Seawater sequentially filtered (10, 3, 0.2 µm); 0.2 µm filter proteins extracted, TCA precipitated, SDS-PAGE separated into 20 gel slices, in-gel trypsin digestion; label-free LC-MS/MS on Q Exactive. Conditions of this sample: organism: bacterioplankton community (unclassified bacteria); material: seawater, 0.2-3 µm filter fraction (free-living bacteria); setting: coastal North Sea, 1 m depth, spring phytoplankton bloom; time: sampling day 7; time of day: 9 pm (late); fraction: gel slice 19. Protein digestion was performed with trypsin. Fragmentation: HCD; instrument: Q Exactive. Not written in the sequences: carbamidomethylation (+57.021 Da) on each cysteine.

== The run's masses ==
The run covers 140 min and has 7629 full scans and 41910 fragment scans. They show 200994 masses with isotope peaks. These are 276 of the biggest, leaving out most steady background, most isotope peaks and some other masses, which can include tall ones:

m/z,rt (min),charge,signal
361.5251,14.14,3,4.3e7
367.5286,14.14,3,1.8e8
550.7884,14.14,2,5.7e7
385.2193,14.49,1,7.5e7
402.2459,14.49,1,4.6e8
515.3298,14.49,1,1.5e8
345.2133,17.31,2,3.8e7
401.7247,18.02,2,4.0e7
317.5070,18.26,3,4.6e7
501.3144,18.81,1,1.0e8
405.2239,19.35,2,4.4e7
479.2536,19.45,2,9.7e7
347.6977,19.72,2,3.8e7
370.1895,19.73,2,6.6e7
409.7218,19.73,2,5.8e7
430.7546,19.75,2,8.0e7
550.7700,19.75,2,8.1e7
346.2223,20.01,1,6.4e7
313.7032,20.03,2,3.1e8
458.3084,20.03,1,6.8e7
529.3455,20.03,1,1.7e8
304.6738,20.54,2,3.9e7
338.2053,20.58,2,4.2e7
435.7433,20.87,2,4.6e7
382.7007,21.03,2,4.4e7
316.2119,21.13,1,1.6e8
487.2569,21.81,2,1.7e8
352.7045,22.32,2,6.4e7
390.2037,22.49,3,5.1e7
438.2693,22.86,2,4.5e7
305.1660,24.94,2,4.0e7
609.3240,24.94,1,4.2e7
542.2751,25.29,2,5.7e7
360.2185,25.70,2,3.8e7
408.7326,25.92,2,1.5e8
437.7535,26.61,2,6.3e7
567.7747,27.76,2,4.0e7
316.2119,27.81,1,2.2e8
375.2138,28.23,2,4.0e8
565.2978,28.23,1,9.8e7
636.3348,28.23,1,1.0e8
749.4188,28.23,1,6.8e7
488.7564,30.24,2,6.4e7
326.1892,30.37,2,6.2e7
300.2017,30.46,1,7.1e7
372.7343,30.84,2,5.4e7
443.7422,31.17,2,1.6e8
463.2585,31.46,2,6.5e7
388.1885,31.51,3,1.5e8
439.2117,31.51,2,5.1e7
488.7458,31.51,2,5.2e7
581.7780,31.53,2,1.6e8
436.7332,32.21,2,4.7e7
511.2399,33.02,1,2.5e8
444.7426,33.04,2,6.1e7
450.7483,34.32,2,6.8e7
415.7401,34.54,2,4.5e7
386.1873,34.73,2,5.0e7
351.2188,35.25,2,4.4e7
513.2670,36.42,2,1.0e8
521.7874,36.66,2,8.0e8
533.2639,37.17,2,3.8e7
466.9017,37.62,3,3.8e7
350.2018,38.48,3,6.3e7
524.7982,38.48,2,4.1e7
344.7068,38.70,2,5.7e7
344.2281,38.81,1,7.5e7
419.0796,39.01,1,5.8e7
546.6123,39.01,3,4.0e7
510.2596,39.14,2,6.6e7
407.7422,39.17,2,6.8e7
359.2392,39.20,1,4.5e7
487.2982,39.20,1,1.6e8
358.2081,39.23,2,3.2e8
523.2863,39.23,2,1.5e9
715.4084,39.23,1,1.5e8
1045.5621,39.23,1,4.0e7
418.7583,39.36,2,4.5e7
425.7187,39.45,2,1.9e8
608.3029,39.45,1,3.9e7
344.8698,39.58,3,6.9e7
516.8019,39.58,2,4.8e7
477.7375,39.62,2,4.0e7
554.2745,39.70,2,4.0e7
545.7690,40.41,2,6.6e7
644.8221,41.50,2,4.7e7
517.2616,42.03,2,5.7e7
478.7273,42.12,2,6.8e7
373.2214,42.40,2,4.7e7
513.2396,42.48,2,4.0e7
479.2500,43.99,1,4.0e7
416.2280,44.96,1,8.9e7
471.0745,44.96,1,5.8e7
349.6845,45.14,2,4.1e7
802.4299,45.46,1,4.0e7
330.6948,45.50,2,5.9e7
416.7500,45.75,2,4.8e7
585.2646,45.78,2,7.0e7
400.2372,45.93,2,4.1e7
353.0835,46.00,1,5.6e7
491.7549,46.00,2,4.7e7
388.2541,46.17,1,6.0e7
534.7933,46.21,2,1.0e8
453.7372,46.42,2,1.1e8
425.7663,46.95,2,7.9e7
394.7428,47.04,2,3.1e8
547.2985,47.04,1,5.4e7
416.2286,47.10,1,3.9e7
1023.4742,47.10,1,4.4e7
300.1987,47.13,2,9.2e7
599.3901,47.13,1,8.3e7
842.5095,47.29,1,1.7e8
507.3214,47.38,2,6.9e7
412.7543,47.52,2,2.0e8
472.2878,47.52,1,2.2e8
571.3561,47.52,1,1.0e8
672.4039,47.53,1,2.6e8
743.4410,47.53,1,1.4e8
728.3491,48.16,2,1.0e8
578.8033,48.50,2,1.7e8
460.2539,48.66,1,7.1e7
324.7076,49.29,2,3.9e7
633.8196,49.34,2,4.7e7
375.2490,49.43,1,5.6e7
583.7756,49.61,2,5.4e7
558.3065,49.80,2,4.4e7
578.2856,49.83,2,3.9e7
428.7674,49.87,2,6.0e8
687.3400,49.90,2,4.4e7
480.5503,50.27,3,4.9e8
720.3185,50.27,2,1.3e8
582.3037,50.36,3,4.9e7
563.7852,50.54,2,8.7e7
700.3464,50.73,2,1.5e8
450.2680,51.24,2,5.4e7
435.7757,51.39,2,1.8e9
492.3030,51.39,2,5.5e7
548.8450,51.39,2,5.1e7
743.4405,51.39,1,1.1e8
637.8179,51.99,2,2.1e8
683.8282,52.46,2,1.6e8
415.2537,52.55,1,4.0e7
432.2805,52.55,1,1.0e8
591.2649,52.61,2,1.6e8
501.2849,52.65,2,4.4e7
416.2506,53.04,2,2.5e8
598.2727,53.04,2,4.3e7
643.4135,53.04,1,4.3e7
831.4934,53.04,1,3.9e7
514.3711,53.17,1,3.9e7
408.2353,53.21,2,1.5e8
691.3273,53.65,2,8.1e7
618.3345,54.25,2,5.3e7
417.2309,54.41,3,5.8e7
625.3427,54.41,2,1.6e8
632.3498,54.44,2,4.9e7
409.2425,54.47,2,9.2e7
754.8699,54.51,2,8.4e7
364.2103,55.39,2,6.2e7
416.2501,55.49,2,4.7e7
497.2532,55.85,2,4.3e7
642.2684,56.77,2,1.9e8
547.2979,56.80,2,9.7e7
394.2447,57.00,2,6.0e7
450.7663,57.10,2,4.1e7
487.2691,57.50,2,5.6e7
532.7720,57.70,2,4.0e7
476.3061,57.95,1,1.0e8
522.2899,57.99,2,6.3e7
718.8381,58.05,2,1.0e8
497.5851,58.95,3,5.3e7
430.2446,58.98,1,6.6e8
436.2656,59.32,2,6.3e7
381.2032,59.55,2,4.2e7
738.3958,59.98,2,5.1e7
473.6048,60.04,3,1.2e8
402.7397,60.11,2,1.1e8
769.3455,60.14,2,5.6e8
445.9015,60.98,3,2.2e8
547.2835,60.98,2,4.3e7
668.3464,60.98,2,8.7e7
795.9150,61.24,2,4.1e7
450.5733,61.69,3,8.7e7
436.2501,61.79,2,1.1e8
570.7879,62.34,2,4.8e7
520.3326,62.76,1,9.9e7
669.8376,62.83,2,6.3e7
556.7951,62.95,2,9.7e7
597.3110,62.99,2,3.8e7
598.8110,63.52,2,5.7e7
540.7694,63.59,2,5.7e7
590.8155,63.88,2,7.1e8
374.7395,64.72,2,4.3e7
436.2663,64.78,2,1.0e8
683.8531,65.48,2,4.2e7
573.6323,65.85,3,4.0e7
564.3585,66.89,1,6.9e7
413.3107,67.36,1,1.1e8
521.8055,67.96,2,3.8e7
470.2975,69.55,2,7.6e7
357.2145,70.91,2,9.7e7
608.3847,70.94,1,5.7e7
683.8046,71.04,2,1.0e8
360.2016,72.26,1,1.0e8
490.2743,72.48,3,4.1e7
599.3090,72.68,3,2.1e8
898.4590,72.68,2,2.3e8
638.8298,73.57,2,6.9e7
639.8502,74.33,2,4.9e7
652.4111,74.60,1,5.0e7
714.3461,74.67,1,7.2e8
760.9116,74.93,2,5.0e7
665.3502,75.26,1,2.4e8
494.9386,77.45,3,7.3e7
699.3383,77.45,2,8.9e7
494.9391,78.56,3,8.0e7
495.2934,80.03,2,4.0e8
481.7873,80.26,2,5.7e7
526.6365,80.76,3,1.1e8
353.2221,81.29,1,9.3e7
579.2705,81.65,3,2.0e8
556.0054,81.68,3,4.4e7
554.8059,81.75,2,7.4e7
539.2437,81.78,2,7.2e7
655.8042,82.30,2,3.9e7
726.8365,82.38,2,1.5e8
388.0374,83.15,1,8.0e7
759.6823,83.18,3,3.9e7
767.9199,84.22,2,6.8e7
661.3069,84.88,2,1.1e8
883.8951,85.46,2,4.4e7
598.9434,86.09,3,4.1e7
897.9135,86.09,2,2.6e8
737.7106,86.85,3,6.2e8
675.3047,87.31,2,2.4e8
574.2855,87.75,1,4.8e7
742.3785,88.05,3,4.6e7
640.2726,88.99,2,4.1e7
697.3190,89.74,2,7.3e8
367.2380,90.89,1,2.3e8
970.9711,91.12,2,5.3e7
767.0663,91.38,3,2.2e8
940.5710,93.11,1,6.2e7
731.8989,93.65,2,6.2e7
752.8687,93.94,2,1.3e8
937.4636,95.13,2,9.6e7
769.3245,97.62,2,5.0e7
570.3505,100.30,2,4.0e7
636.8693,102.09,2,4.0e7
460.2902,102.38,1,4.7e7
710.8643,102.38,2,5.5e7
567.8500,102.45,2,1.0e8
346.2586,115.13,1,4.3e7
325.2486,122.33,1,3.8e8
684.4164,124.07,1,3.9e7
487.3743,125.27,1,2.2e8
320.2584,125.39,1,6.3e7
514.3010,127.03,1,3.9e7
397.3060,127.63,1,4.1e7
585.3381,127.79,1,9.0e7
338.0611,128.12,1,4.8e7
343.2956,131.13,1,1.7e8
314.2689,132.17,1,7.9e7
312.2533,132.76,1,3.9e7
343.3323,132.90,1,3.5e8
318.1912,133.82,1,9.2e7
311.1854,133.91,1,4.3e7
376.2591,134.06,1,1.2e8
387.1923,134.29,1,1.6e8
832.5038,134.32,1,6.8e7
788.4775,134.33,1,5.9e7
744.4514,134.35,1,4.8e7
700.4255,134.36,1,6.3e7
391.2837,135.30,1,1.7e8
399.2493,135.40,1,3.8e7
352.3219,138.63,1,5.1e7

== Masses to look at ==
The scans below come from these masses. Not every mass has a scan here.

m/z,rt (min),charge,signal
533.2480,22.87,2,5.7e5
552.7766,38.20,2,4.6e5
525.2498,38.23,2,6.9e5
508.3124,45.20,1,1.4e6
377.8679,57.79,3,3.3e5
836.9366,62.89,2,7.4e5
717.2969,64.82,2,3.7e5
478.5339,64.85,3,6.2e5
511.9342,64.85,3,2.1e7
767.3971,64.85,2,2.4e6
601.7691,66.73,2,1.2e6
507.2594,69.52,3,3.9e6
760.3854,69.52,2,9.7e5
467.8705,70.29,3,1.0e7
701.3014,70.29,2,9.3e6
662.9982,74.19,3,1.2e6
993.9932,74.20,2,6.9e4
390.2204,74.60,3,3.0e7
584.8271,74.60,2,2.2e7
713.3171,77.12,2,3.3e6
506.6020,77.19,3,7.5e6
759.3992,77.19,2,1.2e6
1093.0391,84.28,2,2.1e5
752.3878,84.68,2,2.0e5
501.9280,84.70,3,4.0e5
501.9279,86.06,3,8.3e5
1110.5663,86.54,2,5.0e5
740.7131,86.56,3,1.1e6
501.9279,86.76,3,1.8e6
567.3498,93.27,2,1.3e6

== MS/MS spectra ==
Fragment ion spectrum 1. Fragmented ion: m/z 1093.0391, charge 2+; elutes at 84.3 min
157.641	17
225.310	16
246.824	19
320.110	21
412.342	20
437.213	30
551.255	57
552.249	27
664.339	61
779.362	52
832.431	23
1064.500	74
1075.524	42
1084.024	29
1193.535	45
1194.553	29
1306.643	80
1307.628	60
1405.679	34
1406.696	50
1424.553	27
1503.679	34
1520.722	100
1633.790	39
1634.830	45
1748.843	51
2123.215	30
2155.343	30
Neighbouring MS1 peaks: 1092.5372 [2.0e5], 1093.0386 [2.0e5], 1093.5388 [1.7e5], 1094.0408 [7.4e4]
Peak assignments: none
Likeliest peptide: unidentified

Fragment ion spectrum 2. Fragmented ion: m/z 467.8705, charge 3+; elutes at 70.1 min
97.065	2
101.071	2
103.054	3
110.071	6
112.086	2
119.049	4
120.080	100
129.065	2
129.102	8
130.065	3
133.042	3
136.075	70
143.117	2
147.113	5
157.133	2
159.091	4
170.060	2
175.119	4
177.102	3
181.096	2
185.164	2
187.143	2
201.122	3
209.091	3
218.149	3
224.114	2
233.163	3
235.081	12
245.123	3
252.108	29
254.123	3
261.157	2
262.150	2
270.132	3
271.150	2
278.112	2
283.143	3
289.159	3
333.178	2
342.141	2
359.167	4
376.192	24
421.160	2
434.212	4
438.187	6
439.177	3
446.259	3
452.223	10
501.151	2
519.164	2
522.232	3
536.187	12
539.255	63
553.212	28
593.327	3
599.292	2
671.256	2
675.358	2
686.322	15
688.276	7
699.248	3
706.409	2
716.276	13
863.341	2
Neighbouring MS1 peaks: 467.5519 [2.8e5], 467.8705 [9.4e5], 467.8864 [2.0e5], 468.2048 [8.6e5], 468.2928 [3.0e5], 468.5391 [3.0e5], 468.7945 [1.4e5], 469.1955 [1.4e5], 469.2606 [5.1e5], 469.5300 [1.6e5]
Peak assignments: {"y2": 262.150, "y3": 376.192, "y4": 539.255, "y4^2": 270.132, "y5": 686.322, "b2": 252.108, "b3": 438.187, "b4": 553.212, "b5": 716.276, "b6": 863.341, "y2-NH3": 245.123, "y3-NH3": 359.167, "y4-NH3": 522.232, "b2-NH3": 235.081, "b3-NH3": 421.160, "b4-NH3": 536.187, "b5-NH3": 699.248, "a2": 224.114, "a5": 688.276, "NR internal": 271.150, "YN internal": 278.112, "YNR internal": 434.212, "Imm-H": 110.071, "Imm-R-NH3": 112.086, "Imm-F": 120.080, "Imm-Y": 136.075, "Imm-W": 159.091}
Likeliest peptide: NHWDYFYNRS
Chance of being right: 99%
Runners-up: none found

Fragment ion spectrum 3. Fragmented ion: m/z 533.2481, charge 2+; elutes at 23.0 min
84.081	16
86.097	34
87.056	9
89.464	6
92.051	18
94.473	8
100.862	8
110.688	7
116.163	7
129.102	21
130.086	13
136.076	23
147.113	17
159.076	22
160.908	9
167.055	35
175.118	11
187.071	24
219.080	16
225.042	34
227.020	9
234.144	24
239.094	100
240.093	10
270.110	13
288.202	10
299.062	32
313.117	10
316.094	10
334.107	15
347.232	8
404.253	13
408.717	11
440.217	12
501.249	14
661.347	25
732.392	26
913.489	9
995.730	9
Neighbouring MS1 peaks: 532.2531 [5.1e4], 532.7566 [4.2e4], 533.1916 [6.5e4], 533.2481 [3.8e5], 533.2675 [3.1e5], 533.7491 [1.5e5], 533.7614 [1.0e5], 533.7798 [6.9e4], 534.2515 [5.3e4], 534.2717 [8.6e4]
Peak assignments: {"y1": 147.113, "y2": 234.144, "y3": 347.232, "y4": 404.253, "y7": 661.347, "y8": 732.392, "y9^2": 440.217, "b2": 187.071, "b3": 334.107, "y1-H2O": 129.102, "y1-NH3": 130.086, "b3-CH4SO": 270.110, "b3-H2O": 316.094, "a2": 159.076, "precursor-CH4SO^2": 501.249, "Imm-K-NH3": 84.081, "Imm-L/I": 86.097}
Likeliest peptide: DAM(+15.99)AADAGISK
Chance of being right: 90%
Runners-up: EGM(+15.99)EAANISK - 5%
Different peptides fit this precursor.

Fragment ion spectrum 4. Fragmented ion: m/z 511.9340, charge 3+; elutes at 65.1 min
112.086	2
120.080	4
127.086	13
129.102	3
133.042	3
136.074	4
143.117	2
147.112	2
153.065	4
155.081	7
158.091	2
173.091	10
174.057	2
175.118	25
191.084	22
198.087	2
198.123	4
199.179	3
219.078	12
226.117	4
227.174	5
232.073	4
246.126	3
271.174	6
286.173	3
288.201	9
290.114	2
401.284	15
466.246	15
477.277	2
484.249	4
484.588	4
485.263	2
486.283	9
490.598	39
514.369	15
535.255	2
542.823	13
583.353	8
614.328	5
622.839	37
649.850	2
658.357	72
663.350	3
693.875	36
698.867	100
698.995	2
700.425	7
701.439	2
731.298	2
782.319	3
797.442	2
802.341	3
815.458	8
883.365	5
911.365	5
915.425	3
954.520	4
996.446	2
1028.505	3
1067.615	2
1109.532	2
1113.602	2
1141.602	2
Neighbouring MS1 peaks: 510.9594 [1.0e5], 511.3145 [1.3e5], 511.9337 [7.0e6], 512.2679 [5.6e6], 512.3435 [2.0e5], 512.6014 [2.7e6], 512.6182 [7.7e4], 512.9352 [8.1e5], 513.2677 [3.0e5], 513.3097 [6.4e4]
Peak assignments: {"y1": 175.118, "y2": 288.201, "y3": 401.284, "y4": 514.369, "y6": 700.425, "y7": 815.458, "y8^2": 486.283, "y9^2": 542.823, "y10^2": 622.839, "y11^2": 658.357, "y12^2": 693.875, "b2": 219.078, "b3": 290.114, "y1-NH3": 158.091, "y2-NH3": 271.174, "y7-H2O": 797.442, "y8-H2O^2": 477.277, "y9-NH3": 1067.615, "y10-NH3^2": 614.328, "y11-NH3^2": 649.850, "b2-CH4SO": 155.081, "b3-CH4SO": 226.117, "a2": 191.084, "precursor-CH4SO^3": 490.598, "II-CO internal": 199.179, "II internal": 227.174, "AC internal": 232.073, "Imm-R-NH3": 112.086, "Imm-C(cam)": 133.042}
Likeliest peptide: M(+15.99)AACLRDGEIILR
Chance of being right: 99%
Runners-up: none found

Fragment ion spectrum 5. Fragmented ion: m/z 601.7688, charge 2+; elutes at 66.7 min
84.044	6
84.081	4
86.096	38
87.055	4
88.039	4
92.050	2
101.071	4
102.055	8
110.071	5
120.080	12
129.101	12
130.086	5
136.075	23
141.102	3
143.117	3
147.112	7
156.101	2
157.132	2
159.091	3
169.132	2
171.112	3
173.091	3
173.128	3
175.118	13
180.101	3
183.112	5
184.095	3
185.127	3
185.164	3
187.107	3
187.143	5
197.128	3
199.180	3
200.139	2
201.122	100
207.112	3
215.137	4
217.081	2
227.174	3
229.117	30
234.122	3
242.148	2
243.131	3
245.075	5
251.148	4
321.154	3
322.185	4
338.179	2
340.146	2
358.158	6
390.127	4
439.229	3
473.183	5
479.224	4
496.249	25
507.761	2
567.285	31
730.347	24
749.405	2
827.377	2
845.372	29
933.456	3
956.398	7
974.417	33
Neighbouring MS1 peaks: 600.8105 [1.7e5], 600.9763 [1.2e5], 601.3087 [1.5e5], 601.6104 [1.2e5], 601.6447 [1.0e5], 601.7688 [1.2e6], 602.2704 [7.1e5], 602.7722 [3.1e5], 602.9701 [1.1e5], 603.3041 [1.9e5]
Peak assignments: {"y1": 175.118, "y2": 338.179, "y3": 439.229, "y4": 496.249, "y5": 567.285, "y6": 730.347, "y7": 845.372, "y8": 974.417, "b2": 229.117, "b3": 358.158, "b4": 473.183, "y2-NH3": 321.154, "y4-NH3": 479.224, "y8-H2O": 956.398, "b3-H2O": 340.146, "a1": 88.039, "a2": 201.122, "LE-CO internal": 215.137, "ED-CO internal": 217.081, "LE internal": 243.131, "ED internal": 245.075, "Imm-E-H2O": 84.044, "Imm-L/I": 86.096, "Imm-E": 102.055, "Imm-Y": 136.075}
Likeliest peptide: DLEDYAGTYR
Chance of being right: 99%
Runners-up: none found

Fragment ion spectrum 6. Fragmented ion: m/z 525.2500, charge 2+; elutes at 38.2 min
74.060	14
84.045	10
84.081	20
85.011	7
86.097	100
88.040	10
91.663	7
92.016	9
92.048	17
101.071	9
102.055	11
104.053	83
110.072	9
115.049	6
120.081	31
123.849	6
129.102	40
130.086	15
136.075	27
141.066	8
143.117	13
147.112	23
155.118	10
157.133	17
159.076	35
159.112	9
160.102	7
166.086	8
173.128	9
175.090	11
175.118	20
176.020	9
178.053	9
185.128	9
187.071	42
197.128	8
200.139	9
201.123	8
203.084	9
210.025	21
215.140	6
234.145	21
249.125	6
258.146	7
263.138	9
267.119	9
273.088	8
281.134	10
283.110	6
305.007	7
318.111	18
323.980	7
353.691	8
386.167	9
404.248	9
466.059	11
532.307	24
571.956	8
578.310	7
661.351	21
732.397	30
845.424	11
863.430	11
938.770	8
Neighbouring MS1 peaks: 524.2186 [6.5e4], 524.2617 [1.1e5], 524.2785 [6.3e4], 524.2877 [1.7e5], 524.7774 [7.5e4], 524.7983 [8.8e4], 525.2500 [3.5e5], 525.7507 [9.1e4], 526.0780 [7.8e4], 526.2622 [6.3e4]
Against scan 3, this peptide measures about 16.00 Da lighter. Shared peaks include scan 3's b2, y1, y2, y4 and y7. Moved by the same mass: scan 3's b3 to 318.111.
Peak assignments: {"y1": 147.112, "y2": 234.145, "y4": 404.248, "y7": 661.351, "y9": 863.430, "b2": 187.071, "b3": 318.111, "y1-H2O": 129.102, "y1-NH3": 130.086, "y9-H2O": 845.424, "a1": 88.040, "a2": 159.076, "IS-CO internal": 173.128, "AM-CO internal": 175.090, "IS internal": 201.123, "AM internal": 203.084, "GIS internal": 258.146, "Imm-K-NH3": 84.081, "Imm-L/I": 86.097, "Imm-M": 104.053}
Likeliest peptide: DAMAADAGISK
Chance of being right: 90%
Runners-up: EGMEAANISK - 5%
Different peptides fit this precursor.

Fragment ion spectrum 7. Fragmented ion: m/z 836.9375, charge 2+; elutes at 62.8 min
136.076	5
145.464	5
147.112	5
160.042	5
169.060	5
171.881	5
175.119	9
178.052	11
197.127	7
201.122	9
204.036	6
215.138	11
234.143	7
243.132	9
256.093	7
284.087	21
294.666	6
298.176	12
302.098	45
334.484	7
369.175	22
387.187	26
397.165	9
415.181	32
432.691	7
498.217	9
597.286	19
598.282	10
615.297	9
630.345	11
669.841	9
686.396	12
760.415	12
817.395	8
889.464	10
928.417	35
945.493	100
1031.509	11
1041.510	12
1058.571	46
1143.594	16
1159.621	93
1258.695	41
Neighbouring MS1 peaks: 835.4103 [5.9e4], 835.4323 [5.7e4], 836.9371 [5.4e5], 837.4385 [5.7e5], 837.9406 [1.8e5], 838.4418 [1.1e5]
Peak assignments: {"y1": 147.112, "y2": 234.143, "y6": 760.415, "y8": 945.493, "y9": 1058.571, "y10": 1159.621, "y11": 1258.695, "y12^2": 686.396, "b3": 302.098, "b4": 415.181, "b6": 615.297, "b2-H2O": 169.060, "b3-H2O": 284.087, "b4-H2O": 397.165, "b6-H2O": 597.286, "a4": 387.187, "TI-H2O internal": 197.127, "VT internal": 201.122, "TI internal": 215.138, "PLS internal": 298.176}
Likeliest peptide: EGDIVTIGQCRPLSK
Chance of being right: 99%
Runners-up: none found

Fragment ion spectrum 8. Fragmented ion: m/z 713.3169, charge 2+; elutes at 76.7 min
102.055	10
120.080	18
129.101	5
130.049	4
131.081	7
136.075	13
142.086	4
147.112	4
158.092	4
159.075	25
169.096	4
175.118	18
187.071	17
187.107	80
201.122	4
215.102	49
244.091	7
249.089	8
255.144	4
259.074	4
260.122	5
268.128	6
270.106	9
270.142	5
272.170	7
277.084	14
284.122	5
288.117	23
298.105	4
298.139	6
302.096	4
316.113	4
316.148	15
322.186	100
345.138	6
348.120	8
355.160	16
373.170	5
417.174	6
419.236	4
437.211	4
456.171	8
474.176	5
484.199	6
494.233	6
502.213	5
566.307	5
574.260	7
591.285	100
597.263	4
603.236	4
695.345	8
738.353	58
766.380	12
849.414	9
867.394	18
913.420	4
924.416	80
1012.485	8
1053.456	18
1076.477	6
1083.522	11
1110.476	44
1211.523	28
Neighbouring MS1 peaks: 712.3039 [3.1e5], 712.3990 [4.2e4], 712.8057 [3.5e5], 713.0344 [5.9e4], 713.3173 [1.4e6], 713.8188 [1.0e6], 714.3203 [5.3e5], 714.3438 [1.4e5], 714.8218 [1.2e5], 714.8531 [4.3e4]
Peak assignments: {"y1": 175.118, "y2": 322.186, "y3": 437.211, "y4": 494.233, "y5": 591.285, "y6": 738.353, "y7": 867.394, "y8": 924.416, "y9": 1053.456, "y10": 1110.476, "y11": 1211.523, "b2": 215.102, "b3": 316.148, "b4": 373.170, "b5": 502.213, "y1-NH3": 158.092, "y5-NH3": 574.260, "y11-H2O^2": 597.263, "b3-H2O": 298.139, "b4-H2O": 355.160, "b5-H2O": 484.199, "a2": 187.107, "TG-CO internal": 131.081, "TG internal": 159.075, "GE internal": 187.071, "VT internal": 201.122, "GEG internal": 244.091, "PGD internal": 270.106, "TGE internal": 288.117, "EGE internal": 316.113, "TGEG internal": 345.138, "FPGD internal": 417.174, "Imm-E": 102.055, "Imm-F": 120.080}
Likeliest peptide: DVTGEGEFPGDFR
Chance of being right: 99%
Runners-up: none found

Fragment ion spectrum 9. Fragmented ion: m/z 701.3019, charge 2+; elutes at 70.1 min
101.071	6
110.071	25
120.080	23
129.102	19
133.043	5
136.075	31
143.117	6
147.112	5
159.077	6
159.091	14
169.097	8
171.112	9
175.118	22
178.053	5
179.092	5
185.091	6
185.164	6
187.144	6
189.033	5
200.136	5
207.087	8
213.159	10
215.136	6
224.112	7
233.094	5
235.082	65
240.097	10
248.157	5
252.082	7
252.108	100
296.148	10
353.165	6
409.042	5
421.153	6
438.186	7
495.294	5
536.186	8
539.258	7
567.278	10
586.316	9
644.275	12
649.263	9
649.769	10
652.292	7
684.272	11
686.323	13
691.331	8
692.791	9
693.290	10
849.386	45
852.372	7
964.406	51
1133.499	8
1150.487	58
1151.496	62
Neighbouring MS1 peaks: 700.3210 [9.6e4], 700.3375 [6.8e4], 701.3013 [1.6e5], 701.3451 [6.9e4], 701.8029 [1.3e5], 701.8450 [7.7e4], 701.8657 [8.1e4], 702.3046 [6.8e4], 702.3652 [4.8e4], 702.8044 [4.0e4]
Same neutral mass as scan 2, in a different charge state and at about the same time. Recurring here: scan 2's b2, b3, y4 and y5.
Peak assignments: {"y4": 539.258, "y5": 686.323, "y6": 849.386, "y7": 964.406, "y8": 1150.487, "y9^2": 644.275, "b2": 252.108, "b3": 438.186, "b2-NH3": 235.082, "b4-NH3": 536.186, "a2": 224.112, "precursor-NH3^2": 692.791, "Imm-H": 110.071, "Imm-F": 120.080, "Imm-Y": 136.075, "Imm-W": 159.091, "precursor-NH3^2 iso1": 693.290, "y8 iso1": 1151.496}
Likeliest peptide: NHWDYFYNRS
Chance of being right: 99%
Runners-up: none found

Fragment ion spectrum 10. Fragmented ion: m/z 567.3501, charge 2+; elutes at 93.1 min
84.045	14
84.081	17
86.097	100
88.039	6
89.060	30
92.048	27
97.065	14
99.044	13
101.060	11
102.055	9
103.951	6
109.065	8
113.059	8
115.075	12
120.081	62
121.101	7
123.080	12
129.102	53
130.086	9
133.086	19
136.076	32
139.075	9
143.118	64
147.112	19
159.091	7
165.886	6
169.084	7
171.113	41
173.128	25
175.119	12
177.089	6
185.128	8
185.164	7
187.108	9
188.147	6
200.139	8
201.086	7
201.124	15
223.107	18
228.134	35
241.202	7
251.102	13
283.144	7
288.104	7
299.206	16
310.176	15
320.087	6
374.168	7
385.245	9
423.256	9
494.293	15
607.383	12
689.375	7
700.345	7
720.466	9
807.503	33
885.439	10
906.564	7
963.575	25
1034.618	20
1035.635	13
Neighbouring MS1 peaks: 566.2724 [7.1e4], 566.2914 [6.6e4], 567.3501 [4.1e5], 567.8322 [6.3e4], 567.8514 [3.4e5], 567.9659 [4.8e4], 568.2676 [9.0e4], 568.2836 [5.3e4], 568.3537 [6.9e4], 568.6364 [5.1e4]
Peak assignments: {"y1": 147.112, "y2": 310.176, "y3": 423.256, "y4": 494.293, "y5": 607.383, "y6": 720.466, "y7": 807.503, "y8": 906.564, "y9": 963.575, "y10": 1034.618, "b2": 171.113, "b3": 228.134, "y1-H2O": 129.102, "y1-NH3": 130.086, "a2": 143.118, "a3": 200.139, "SL-CO internal": 173.128, "LA internal": 185.128, "VS internal": 187.108, "SL internal": 201.124, "SLLA internal": 385.245, "Imm-K-NH3": 84.081, "Imm-L/I": 86.097, "Imm-Y": 136.076}
Likeliest peptide: VAGVSLLALYK
Chance of being right: 99%
Runners-up: none found

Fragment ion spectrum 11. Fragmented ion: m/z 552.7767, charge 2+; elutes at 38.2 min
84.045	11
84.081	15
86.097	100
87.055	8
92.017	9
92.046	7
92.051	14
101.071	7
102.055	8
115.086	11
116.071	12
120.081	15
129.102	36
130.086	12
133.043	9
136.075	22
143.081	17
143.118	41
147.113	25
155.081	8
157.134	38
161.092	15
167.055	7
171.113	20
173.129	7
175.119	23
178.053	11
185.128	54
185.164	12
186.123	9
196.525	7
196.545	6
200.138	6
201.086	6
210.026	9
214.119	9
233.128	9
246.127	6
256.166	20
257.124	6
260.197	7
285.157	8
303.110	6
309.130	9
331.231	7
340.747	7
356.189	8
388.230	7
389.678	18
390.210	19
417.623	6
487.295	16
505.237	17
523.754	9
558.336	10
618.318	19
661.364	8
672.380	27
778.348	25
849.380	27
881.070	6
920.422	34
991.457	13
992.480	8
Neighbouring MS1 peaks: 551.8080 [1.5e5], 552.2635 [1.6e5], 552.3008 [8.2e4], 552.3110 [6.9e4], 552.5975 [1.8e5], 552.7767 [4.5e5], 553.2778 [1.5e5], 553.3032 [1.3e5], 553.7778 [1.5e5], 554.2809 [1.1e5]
Peak assignments: {"y1": 175.119, "y3": 390.210, "y4": 505.237, "y5": 618.318, "y6": 778.348, "y6^2": 389.678, "y7": 849.380, "y8": 920.422, "y9": 991.457, "b2": 185.128, "b3": 256.166, "a2": 157.134, "AA-CO internal": 115.086, "AA internal": 143.081, "AAA internal": 214.119, "AAC internal": 303.110, "Imm-Q-NH3": 84.045, "Imm-L/I": 86.097, "Imm-Q": 101.071, "Imm-C(cam)": 133.043}
Likeliest peptide: LAAACLDSQR
Chance of being right: 99%
Runners-up: none found

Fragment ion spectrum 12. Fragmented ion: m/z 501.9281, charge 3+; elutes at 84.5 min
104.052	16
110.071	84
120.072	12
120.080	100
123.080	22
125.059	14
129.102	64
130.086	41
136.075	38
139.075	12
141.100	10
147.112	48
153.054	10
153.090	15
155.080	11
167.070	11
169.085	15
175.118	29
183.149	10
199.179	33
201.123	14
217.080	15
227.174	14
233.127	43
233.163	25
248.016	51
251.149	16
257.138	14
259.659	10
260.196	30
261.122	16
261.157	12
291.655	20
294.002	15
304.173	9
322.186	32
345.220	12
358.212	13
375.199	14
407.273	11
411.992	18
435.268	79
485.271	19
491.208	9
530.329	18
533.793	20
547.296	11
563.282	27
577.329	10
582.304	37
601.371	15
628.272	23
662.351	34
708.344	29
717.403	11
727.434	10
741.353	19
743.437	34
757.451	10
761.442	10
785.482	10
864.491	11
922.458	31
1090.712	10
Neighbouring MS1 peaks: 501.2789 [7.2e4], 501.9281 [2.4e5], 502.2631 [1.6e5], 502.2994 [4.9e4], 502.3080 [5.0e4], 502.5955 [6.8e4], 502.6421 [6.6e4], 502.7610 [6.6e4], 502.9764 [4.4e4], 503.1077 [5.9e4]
Peak assignments: {"y1": 147.112, "y2": 260.196, "y5": 563.282, "y6": 662.351, "y8": 922.458, "b2": 251.149, "b3": 322.186, "b4": 435.268, "b5": 582.304, "b5^2": 291.655, "y1-H2O": 129.102, "y1-NH3": 130.086, "b3-H2O": 304.173, "a4": 407.273, "Imm-M": 104.052, "Imm-H": 110.071, "Imm-Y": 136.075}
Likeliest peptide: HLALM(+15.99)PYVGDMLK
Chance of being right: 99%
Runners-up: none found

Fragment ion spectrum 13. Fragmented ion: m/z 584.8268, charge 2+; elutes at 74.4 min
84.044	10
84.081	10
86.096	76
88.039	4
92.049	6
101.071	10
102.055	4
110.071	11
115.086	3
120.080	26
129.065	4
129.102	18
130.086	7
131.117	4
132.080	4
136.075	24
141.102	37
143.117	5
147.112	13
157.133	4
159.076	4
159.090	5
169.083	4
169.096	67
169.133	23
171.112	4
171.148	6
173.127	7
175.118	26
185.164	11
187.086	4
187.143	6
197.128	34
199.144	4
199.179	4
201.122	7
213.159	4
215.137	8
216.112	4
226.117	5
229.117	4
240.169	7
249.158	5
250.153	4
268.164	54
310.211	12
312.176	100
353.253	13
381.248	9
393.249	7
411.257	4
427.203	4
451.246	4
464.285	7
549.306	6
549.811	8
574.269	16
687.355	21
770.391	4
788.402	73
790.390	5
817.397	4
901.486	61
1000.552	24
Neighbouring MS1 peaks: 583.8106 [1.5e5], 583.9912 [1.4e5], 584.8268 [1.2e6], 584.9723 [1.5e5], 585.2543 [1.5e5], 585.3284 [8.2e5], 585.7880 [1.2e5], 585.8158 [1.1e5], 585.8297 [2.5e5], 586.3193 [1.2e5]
Peak assignments: {"y1": 175.118, "y2": 312.176, "y3": 427.203, "y4": 574.269, "y5": 687.355, "y6": 788.402, "y7": 901.486, "y7^2": 451.246, "y8": 1000.552, "y9^2": 549.306, "b2": 169.096, "b3": 268.164, "b4": 381.248, "y6-H2O": 770.391, "b3-H2O": 250.153, "b5-H2O": 464.285, "a2": 141.102, "a3": 240.169, "a4": 353.253, "PV-CO internal": 169.133, "VI-CO internal": 185.164, "IT-CO internal": 187.143, "PV internal": 197.128, "VI internal": 213.159, "IT internal": 215.137, "PVI internal": 310.211, "PVIT internal": 411.257, "Imm-L/I": 86.096, "Imm-D": 88.039, "Imm-H": 110.071, "Imm-F": 120.080, "y9^2 iso1": 549.811}
Likeliest peptide: APVITIFDHR
Chance of being right: 99%
Runners-up: none found

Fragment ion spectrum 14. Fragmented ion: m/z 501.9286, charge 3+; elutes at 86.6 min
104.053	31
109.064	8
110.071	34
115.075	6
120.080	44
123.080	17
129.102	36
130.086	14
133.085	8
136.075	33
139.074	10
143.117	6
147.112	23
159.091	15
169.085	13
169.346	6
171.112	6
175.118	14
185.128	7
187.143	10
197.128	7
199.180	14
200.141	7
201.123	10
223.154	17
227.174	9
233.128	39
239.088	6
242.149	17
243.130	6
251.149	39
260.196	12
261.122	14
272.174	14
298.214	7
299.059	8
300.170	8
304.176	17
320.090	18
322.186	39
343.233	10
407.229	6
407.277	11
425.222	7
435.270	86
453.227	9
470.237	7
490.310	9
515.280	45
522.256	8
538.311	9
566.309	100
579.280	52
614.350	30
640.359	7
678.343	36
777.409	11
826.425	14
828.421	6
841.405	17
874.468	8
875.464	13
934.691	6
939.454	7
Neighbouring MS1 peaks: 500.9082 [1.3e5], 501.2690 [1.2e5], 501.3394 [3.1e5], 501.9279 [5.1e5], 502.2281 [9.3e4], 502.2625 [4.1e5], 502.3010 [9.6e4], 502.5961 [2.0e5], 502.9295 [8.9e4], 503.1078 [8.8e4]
Same precursor as scan 12, but 2 min later. A modification may sit on another residue here, which would move the fragments between the two sites. The peaks in common include that scan's b2, b3, b4, y1 and y2.
Peak assignments: {"y1": 147.112, "y2": 260.196, "y3": 407.229, "y4": 522.256, "y5": 579.280, "y6": 678.343, "y7": 841.405, "b2": 251.149, "b3": 322.186, "b4": 435.270, "b5": 566.309, "b7": 826.425, "y1-H2O": 129.102, "y1-NH3": 130.086, "y3-CH4SO": 343.233, "y5-CH4SO": 515.280, "y6-CH4SO": 614.350, "y7-CH4SO": 777.409, "y8-CH4SO": 874.468, "b3-H2O": 304.176, "a2": 223.154, "a4": 407.277, "a5": 538.311, "LA internal": 185.128, "PY-CO internal": 233.128, "PY internal": 261.122, "LAL internal": 298.214, "GDM(+15.99) internal": 320.090, "Imm-M": 104.053, "Imm-H": 110.071, "Imm-Y": 136.075}
Likeliest peptide: HLALMPYVGDM(+15.99)LK
Chance of being right: 99%
Runners-up: none found

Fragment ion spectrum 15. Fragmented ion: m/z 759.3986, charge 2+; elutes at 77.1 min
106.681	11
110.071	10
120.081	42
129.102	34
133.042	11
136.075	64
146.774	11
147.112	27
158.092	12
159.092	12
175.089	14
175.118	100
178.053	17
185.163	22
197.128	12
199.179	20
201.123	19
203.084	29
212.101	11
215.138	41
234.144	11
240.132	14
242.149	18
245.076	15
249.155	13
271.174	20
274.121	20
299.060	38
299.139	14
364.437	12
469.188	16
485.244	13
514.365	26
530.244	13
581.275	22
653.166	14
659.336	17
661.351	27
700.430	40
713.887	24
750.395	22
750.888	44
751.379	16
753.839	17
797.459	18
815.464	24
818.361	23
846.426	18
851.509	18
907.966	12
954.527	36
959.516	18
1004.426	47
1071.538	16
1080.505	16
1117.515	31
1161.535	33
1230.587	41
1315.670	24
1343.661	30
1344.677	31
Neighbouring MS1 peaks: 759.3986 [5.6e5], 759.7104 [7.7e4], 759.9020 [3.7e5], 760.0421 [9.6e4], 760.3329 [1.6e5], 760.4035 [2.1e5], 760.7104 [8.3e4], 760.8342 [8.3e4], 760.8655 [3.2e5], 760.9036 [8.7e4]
Relative to scan 4, the neutral mass is about 16.00 Da lighter. Shared peaks include scan 4's y1, y4, y6 and y7. Moved by the same mass: scan 4's b2 to 203.084, b3 to 274.121.
Peak assignments: {"y1": 175.118, "y4": 514.365, "y6": 700.430, "y7": 815.464, "b2": 203.084, "b3": 274.121, "b7": 818.361, "b9": 1004.426, "b10": 1117.515, "b11": 1230.587, "b12": 1343.661, "y1-NH3": 158.092, "y2-NH3": 271.174, "y8-NH3": 954.527, "a2": 175.089, "a12": 1315.670, "precursor-H2O^2": 750.395, "precursor-NH3^2": 750.888, "Imm-C(cam)": 133.042}
Likeliest peptide: MAACLRDGEIILR
Chance of being right: 99%
Runners-up: none found

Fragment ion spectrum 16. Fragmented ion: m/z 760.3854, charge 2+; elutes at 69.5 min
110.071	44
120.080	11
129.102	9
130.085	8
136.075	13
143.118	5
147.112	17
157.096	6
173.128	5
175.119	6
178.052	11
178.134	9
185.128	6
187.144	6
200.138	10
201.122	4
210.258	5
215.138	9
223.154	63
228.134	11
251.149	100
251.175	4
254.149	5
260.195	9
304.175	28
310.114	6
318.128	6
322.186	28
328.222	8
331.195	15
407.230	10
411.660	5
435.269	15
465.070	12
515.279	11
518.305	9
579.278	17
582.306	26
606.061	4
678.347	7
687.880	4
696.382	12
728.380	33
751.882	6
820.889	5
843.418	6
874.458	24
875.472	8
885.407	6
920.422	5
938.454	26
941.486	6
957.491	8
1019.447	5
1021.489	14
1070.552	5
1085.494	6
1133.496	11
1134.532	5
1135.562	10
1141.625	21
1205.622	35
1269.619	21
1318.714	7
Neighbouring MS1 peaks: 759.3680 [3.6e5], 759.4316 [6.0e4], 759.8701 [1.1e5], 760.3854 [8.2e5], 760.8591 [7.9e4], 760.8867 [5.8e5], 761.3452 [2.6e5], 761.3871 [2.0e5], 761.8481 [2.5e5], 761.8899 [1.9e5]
Relative to scan 14, this peptide measures about 15.99 Da heavier. Shared peaks include that scan's b2, b3, b4, y1, y2, y3, y5 and y6. Shifted by that mass: that scan's b5 to 582.306.
Peak assignments: {"y1": 147.112, "y2": 260.195, "y3": 407.230, "y5": 579.278, "y6": 678.347, "y8": 938.454, "y9": 1085.494, "y11": 1269.619, "b2": 251.149, "b3": 322.186, "b4": 435.269, "b5": 582.306, "b8": 941.486, "y1-H2O": 129.102, "y1-NH3": 130.085, "y5-CH4SO": 515.279, "y8-CH4SO": 874.458, "y11-CH4SO": 1205.622, "b3-H2O": 304.175, "b5-CH4SO": 518.305, "a2": 223.154, "precursor-CH4SO^2": 728.380, "VG internal": 157.096, "LA internal": 185.128, "Imm-H": 110.071, "Imm-Y": 136.075}
Likeliest peptide: HLALM(+15.99)PYVGDM(+15.99)LK
Chance of being right: 99%
Runners-up: none found

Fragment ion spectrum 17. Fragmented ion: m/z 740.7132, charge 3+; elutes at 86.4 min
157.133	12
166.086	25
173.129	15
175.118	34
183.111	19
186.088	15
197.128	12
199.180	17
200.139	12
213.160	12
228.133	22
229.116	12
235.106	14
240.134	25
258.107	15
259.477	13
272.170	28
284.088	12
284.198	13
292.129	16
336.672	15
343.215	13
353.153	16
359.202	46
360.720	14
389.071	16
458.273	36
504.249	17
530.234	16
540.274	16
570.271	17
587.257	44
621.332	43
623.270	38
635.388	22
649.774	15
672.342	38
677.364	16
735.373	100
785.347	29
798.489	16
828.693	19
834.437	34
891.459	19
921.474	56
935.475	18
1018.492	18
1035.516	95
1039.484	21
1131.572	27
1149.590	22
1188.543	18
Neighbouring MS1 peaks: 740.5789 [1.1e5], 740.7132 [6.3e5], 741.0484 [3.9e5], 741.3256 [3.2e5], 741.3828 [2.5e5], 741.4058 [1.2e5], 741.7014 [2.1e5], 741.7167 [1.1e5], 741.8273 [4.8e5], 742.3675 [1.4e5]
Peak assignments: {"y1": 175.118, "y2": 272.170, "y3": 359.202, "y4": 458.273, "y5": 621.332, "y6": 735.373, "y7": 834.437, "y8": 921.474, "y9": 1035.516, "y9-NH3": 1018.492, "y10-NH3": 1131.572, "b3-H2O": 240.134, "b6-H2O": 540.274, "LN-CO internal": 200.139, "LN internal": 228.133}
Likeliest peptide: GSLNSVGGVATEINSVNYVSPR
Chance of being right: 90%
Runners-up: none found

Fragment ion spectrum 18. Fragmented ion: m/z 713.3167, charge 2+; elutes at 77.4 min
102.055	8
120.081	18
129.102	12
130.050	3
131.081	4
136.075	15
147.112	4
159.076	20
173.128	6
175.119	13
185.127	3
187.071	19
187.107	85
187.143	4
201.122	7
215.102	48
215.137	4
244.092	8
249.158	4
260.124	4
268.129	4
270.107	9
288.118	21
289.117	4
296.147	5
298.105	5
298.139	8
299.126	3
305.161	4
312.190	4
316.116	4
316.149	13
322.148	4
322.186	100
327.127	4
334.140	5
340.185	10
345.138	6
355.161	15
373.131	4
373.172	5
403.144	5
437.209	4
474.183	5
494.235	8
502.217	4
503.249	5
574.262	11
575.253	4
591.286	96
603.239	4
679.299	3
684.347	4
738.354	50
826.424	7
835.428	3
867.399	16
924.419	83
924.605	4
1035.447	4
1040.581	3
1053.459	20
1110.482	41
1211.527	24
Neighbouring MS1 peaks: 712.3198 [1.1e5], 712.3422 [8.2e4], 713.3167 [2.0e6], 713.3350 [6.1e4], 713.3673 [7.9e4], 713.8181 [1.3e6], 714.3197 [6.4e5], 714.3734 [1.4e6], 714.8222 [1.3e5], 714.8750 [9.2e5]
Same precursor as scan 8. The peaks in common include that scan's y4, y5, y6, y7, y8, y9, y10 and y11.
Peak assignments: {"y1": 175.119, "y2": 322.186, "y3": 437.209, "y4": 494.235, "y5": 591.286, "y6": 738.354, "y7": 867.399, "y8": 924.419, "y9": 1053.459, "y10": 1110.482, "y11": 1211.527, "b2": 215.102, "b3": 316.149, "b4": 373.172, "b5": 502.217, "y2-NH3": 305.161, "y5-NH3": 574.262, "y9-H2O": 1035.447, "b3-H2O": 298.139, "b4-H2O": 355.161, "a2": 187.107, "TG-CO internal": 131.081, "TG internal": 159.076, "VT-CO internal": 173.128, "GE internal": 187.071, "VT internal": 201.122, "GEG internal": 244.092, "PGD internal": 270.107, "TGE internal": 288.118, "EGE-H2O internal": 298.105, "EGE internal": 316.116, "GEF internal": 334.140, "TGEG internal": 345.138, "Imm-E": 102.055, "Imm-F": 120.081}
Likeliest peptide: DVTGEGEFPGDFR
Chance of being right: 99%
Runners-up: none found

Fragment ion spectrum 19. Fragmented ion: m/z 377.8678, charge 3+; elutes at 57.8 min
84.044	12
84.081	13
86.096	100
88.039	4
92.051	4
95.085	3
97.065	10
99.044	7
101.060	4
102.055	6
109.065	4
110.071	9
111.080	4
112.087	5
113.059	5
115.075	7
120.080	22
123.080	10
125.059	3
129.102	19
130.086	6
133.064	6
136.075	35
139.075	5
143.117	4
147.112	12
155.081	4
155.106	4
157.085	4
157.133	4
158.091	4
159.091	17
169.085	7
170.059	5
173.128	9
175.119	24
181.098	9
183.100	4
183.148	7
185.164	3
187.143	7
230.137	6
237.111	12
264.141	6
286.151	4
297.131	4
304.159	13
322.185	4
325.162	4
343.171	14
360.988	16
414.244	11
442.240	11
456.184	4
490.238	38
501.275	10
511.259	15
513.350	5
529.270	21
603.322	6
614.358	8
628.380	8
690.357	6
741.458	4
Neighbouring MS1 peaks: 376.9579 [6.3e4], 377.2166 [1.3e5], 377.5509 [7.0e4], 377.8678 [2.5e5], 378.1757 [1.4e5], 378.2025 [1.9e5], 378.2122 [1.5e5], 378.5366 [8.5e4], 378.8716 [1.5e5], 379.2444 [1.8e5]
Peak assignments: {"y1": 175.119, "y2": 304.159, "y3": 490.238, "y4": 603.322, "y5": 690.357, "b2": 286.151, "b3": 343.171, "b4": 442.240, "b5": 529.270, "y1-NH3": 158.091, "y3-NH3^2": 237.111, "b3-H2O": 325.162, "b5-H2O": 511.259, "a4": 414.244, "a5": 501.275, "Imm-E-H2O": 84.044, "Imm-L/I": 86.096, "Imm-E": 102.055, "Imm-R-NH3": 112.087, "Imm-W": 159.091}
Likeliest peptide: REGVSLWER
Chance of being right: 99%
Runners-up: none found

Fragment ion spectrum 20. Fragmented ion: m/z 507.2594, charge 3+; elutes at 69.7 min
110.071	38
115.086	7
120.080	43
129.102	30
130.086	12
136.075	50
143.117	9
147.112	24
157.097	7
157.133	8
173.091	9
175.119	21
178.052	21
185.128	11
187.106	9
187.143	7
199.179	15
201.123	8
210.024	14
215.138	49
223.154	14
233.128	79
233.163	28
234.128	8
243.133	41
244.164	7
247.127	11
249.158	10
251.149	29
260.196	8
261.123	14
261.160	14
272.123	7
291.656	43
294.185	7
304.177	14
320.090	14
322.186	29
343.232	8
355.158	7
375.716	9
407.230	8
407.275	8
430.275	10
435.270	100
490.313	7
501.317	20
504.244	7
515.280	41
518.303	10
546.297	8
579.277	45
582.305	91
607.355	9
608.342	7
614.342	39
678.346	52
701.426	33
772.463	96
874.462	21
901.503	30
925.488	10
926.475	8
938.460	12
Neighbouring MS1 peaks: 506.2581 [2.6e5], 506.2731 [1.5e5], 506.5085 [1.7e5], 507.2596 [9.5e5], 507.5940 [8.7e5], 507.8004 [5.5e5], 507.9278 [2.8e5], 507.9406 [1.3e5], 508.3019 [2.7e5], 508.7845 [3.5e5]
The same neutral mass as scan 16, at another charge and at about the same time. The peaks in common include that scan's b4, b5, y1, y2, y3, y5, y6 and y8.
Peak assignments: {"y1": 147.112, "y2": 260.196, "y3": 407.230, "y5": 579.277, "y6": 678.346, "y8": 938.460, "b2": 251.149, "b3": 322.186, "b4": 435.270, "b5": 582.305, "b5^2": 291.656, "y1-H2O": 129.102, "y1-NH3": 130.086, "y3-CH4SO": 343.232, "y4-H2O": 504.244, "y5-CH4SO": 515.280, "y8-CH4SO": 874.462, "b3-H2O": 304.177, "b5-CH4SO": 518.303, "a2": 223.154, "a4": 407.275, "VGD internal": 272.123, "GDM(+15.99) internal": 320.090, "Imm-H": 110.071, "Imm-Y": 136.075}
Likeliest peptide: HLALM(+15.99)PYVGDM(+15.99)LK
Chance of being right: 99%
Runners-up: none found

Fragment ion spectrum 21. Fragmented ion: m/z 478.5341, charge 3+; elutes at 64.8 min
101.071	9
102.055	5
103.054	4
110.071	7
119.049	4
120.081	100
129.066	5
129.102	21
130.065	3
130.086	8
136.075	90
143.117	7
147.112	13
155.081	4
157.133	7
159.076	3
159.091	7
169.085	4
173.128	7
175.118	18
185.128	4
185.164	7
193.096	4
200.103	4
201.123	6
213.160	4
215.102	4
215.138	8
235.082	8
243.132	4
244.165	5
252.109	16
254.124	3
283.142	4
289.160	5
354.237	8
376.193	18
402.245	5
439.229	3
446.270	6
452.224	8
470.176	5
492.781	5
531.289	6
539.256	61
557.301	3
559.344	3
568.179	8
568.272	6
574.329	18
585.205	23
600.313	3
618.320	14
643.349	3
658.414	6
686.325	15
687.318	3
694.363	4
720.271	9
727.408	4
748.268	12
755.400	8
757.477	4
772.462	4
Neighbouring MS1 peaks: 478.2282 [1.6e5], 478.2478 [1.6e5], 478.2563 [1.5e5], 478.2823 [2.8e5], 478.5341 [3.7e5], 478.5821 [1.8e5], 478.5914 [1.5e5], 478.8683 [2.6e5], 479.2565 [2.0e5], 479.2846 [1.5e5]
Compared with scan 2, this peptide measures about 31.99 Da heavier. Recurring here: scan 2's b2, y3, y4 and y5. Shifted by that mass: that scan's b3 to 470.176, b4 to 585.205, b5 to 748.268.
Peak assignments: {"y3": 376.193, "y4": 539.256, "y5": 686.325, "b2": 252.109, "b3": 470.176, "b4": 585.205, "b5": 748.268, "b2-NH3": 235.082, "b4-NH3": 568.179, "a5": 720.271, "Imm-H": 110.071, "Imm-F": 120.081, "Imm-Y": 136.075, "Imm-W": 159.091}
Likeliest peptide: NHW(+31.99)DYFYNRS
Chance of being right: 90%
Runners-up: none found

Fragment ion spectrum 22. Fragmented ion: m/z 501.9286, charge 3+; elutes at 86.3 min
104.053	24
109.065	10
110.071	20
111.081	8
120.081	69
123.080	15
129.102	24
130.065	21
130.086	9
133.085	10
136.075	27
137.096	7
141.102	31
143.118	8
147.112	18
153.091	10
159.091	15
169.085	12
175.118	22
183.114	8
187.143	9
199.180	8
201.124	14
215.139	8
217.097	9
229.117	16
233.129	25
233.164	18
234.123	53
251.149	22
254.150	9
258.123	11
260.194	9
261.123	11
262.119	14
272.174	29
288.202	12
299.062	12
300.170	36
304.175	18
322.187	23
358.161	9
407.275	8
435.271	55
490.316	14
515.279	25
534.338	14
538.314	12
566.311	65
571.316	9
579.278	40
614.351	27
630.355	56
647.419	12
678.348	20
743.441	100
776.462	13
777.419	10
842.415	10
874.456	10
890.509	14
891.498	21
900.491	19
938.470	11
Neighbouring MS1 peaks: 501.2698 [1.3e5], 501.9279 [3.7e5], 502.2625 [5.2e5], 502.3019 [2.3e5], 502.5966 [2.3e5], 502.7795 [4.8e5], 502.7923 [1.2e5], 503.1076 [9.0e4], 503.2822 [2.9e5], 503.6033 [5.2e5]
Same precursor as scan 14 and at about the same time. The peaks in common include scan 14's b2, b3, b4, b5, y1, y2, y5 and y6.
Peak assignments: {"y1": 147.112, "y2": 260.194, "y5": 579.278, "y6": 678.348, "y8": 938.470, "b2": 251.149, "b3": 322.187, "b4": 435.271, "b5": 566.311, "y1-H2O": 129.102, "y1-NH3": 130.086, "y5-CH4SO": 515.279, "y6-CH4SO": 614.351, "b3-H2O": 304.175, "a4": 407.275, "a5": 538.314, "Imm-M": 104.053, "Imm-H": 110.071, "Imm-Y": 136.075}
Likeliest peptide: HLALMPYVGDM(+15.99)LK
Chance of being right: 99%
Runners-up: none found

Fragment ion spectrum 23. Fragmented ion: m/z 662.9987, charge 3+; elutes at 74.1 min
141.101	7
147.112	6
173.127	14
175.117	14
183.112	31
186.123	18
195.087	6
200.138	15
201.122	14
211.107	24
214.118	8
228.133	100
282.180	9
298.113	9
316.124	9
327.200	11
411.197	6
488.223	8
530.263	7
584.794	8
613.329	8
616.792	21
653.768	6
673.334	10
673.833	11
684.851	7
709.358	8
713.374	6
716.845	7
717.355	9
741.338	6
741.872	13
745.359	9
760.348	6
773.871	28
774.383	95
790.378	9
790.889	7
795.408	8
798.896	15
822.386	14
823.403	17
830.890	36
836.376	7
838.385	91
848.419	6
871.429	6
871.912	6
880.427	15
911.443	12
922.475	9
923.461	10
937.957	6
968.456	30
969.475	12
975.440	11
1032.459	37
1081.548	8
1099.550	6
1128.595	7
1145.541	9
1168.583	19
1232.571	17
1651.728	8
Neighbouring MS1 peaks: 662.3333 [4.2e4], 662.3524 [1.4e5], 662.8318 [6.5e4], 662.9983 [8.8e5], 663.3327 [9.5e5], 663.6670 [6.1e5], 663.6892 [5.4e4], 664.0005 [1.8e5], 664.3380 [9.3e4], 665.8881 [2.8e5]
Peak assignments: {"y1": 175.117, "y11": 1145.541, "y12": 1232.571, "y12^2": 616.792, "y13^2": 673.334, "y14^2": 716.845, "y15^2": 745.359, "y16^2": 773.871, "y17^2": 830.890, "y18^2": 880.427, "b2": 228.133, "b3": 327.200, "y11-CH4SO": 1081.548, "y12-CH4SO": 1168.583, "y12-CH4SO^2": 584.794, "y14-CH4SO^2": 684.851, "y16-CH4SO^2": 741.872, "y17-CH4SO^2": 798.896, "y17-NH3^2": 822.386, "y18-NH3^2": 871.912, "b2-NH3": 211.107, "a2": 200.138, "NGGS internal": 316.124, "y13^2 iso1": 673.833}
Likeliest peptide: LNVNGGSISVGHPFGM(+15.99)TGAR
Chance of being right: 99%
Runners-up: none found

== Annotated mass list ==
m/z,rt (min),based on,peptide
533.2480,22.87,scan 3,DAM(+15.99)AADAGISK
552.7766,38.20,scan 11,LAAACLDSQR
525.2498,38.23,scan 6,DAMAADAGISK
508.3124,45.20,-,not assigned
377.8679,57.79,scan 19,REGVSLWER
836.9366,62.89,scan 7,EGDIVTIGQCRPLSK
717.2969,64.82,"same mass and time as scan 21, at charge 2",NHW(+31.99)DYFYNRS
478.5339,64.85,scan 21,NHW(+31.99)DYFYNRS
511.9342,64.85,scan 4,M(+15.99)AACLRDGEIILR
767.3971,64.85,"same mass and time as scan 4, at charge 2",M(+15.99)AACLRDGEIILR
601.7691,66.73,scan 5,DLEDYAGTYR
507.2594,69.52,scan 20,HLALM(+15.99)PYVGDM(+15.99)LK
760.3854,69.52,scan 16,HLALM(+15.99)PYVGDM(+15.99)LK
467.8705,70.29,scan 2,NHWDYFYNRS
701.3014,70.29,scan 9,NHWDYFYNRS
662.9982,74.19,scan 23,LNVNGGSISVGHPFGM(+15.99)TGAR
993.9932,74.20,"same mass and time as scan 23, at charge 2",LNVNGGSISVGHPFGM(+15.99)TGAR
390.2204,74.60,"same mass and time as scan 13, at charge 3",APVITIFDHR
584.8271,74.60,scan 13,APVITIFDHR
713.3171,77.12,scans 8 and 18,DVTGEGEFPGDFR
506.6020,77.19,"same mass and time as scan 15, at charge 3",MAACLRDGEIILR
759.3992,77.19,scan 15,MAACLRDGEIILR
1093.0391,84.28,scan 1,not assigned
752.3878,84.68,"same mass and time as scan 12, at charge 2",HLALM(+15.99)PYVGDMLK
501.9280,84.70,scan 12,HLALM(+15.99)PYVGDMLK
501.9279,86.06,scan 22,HLALMPYVGDM(+15.99)LK
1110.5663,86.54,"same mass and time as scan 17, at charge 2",GSLNSVGGVATEINSVNYVSPR
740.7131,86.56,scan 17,GSLNSVGGVATEINSVNYVSPR
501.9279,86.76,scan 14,HLALMPYVGDM(+15.99)LK
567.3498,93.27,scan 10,VAGVSLLALYK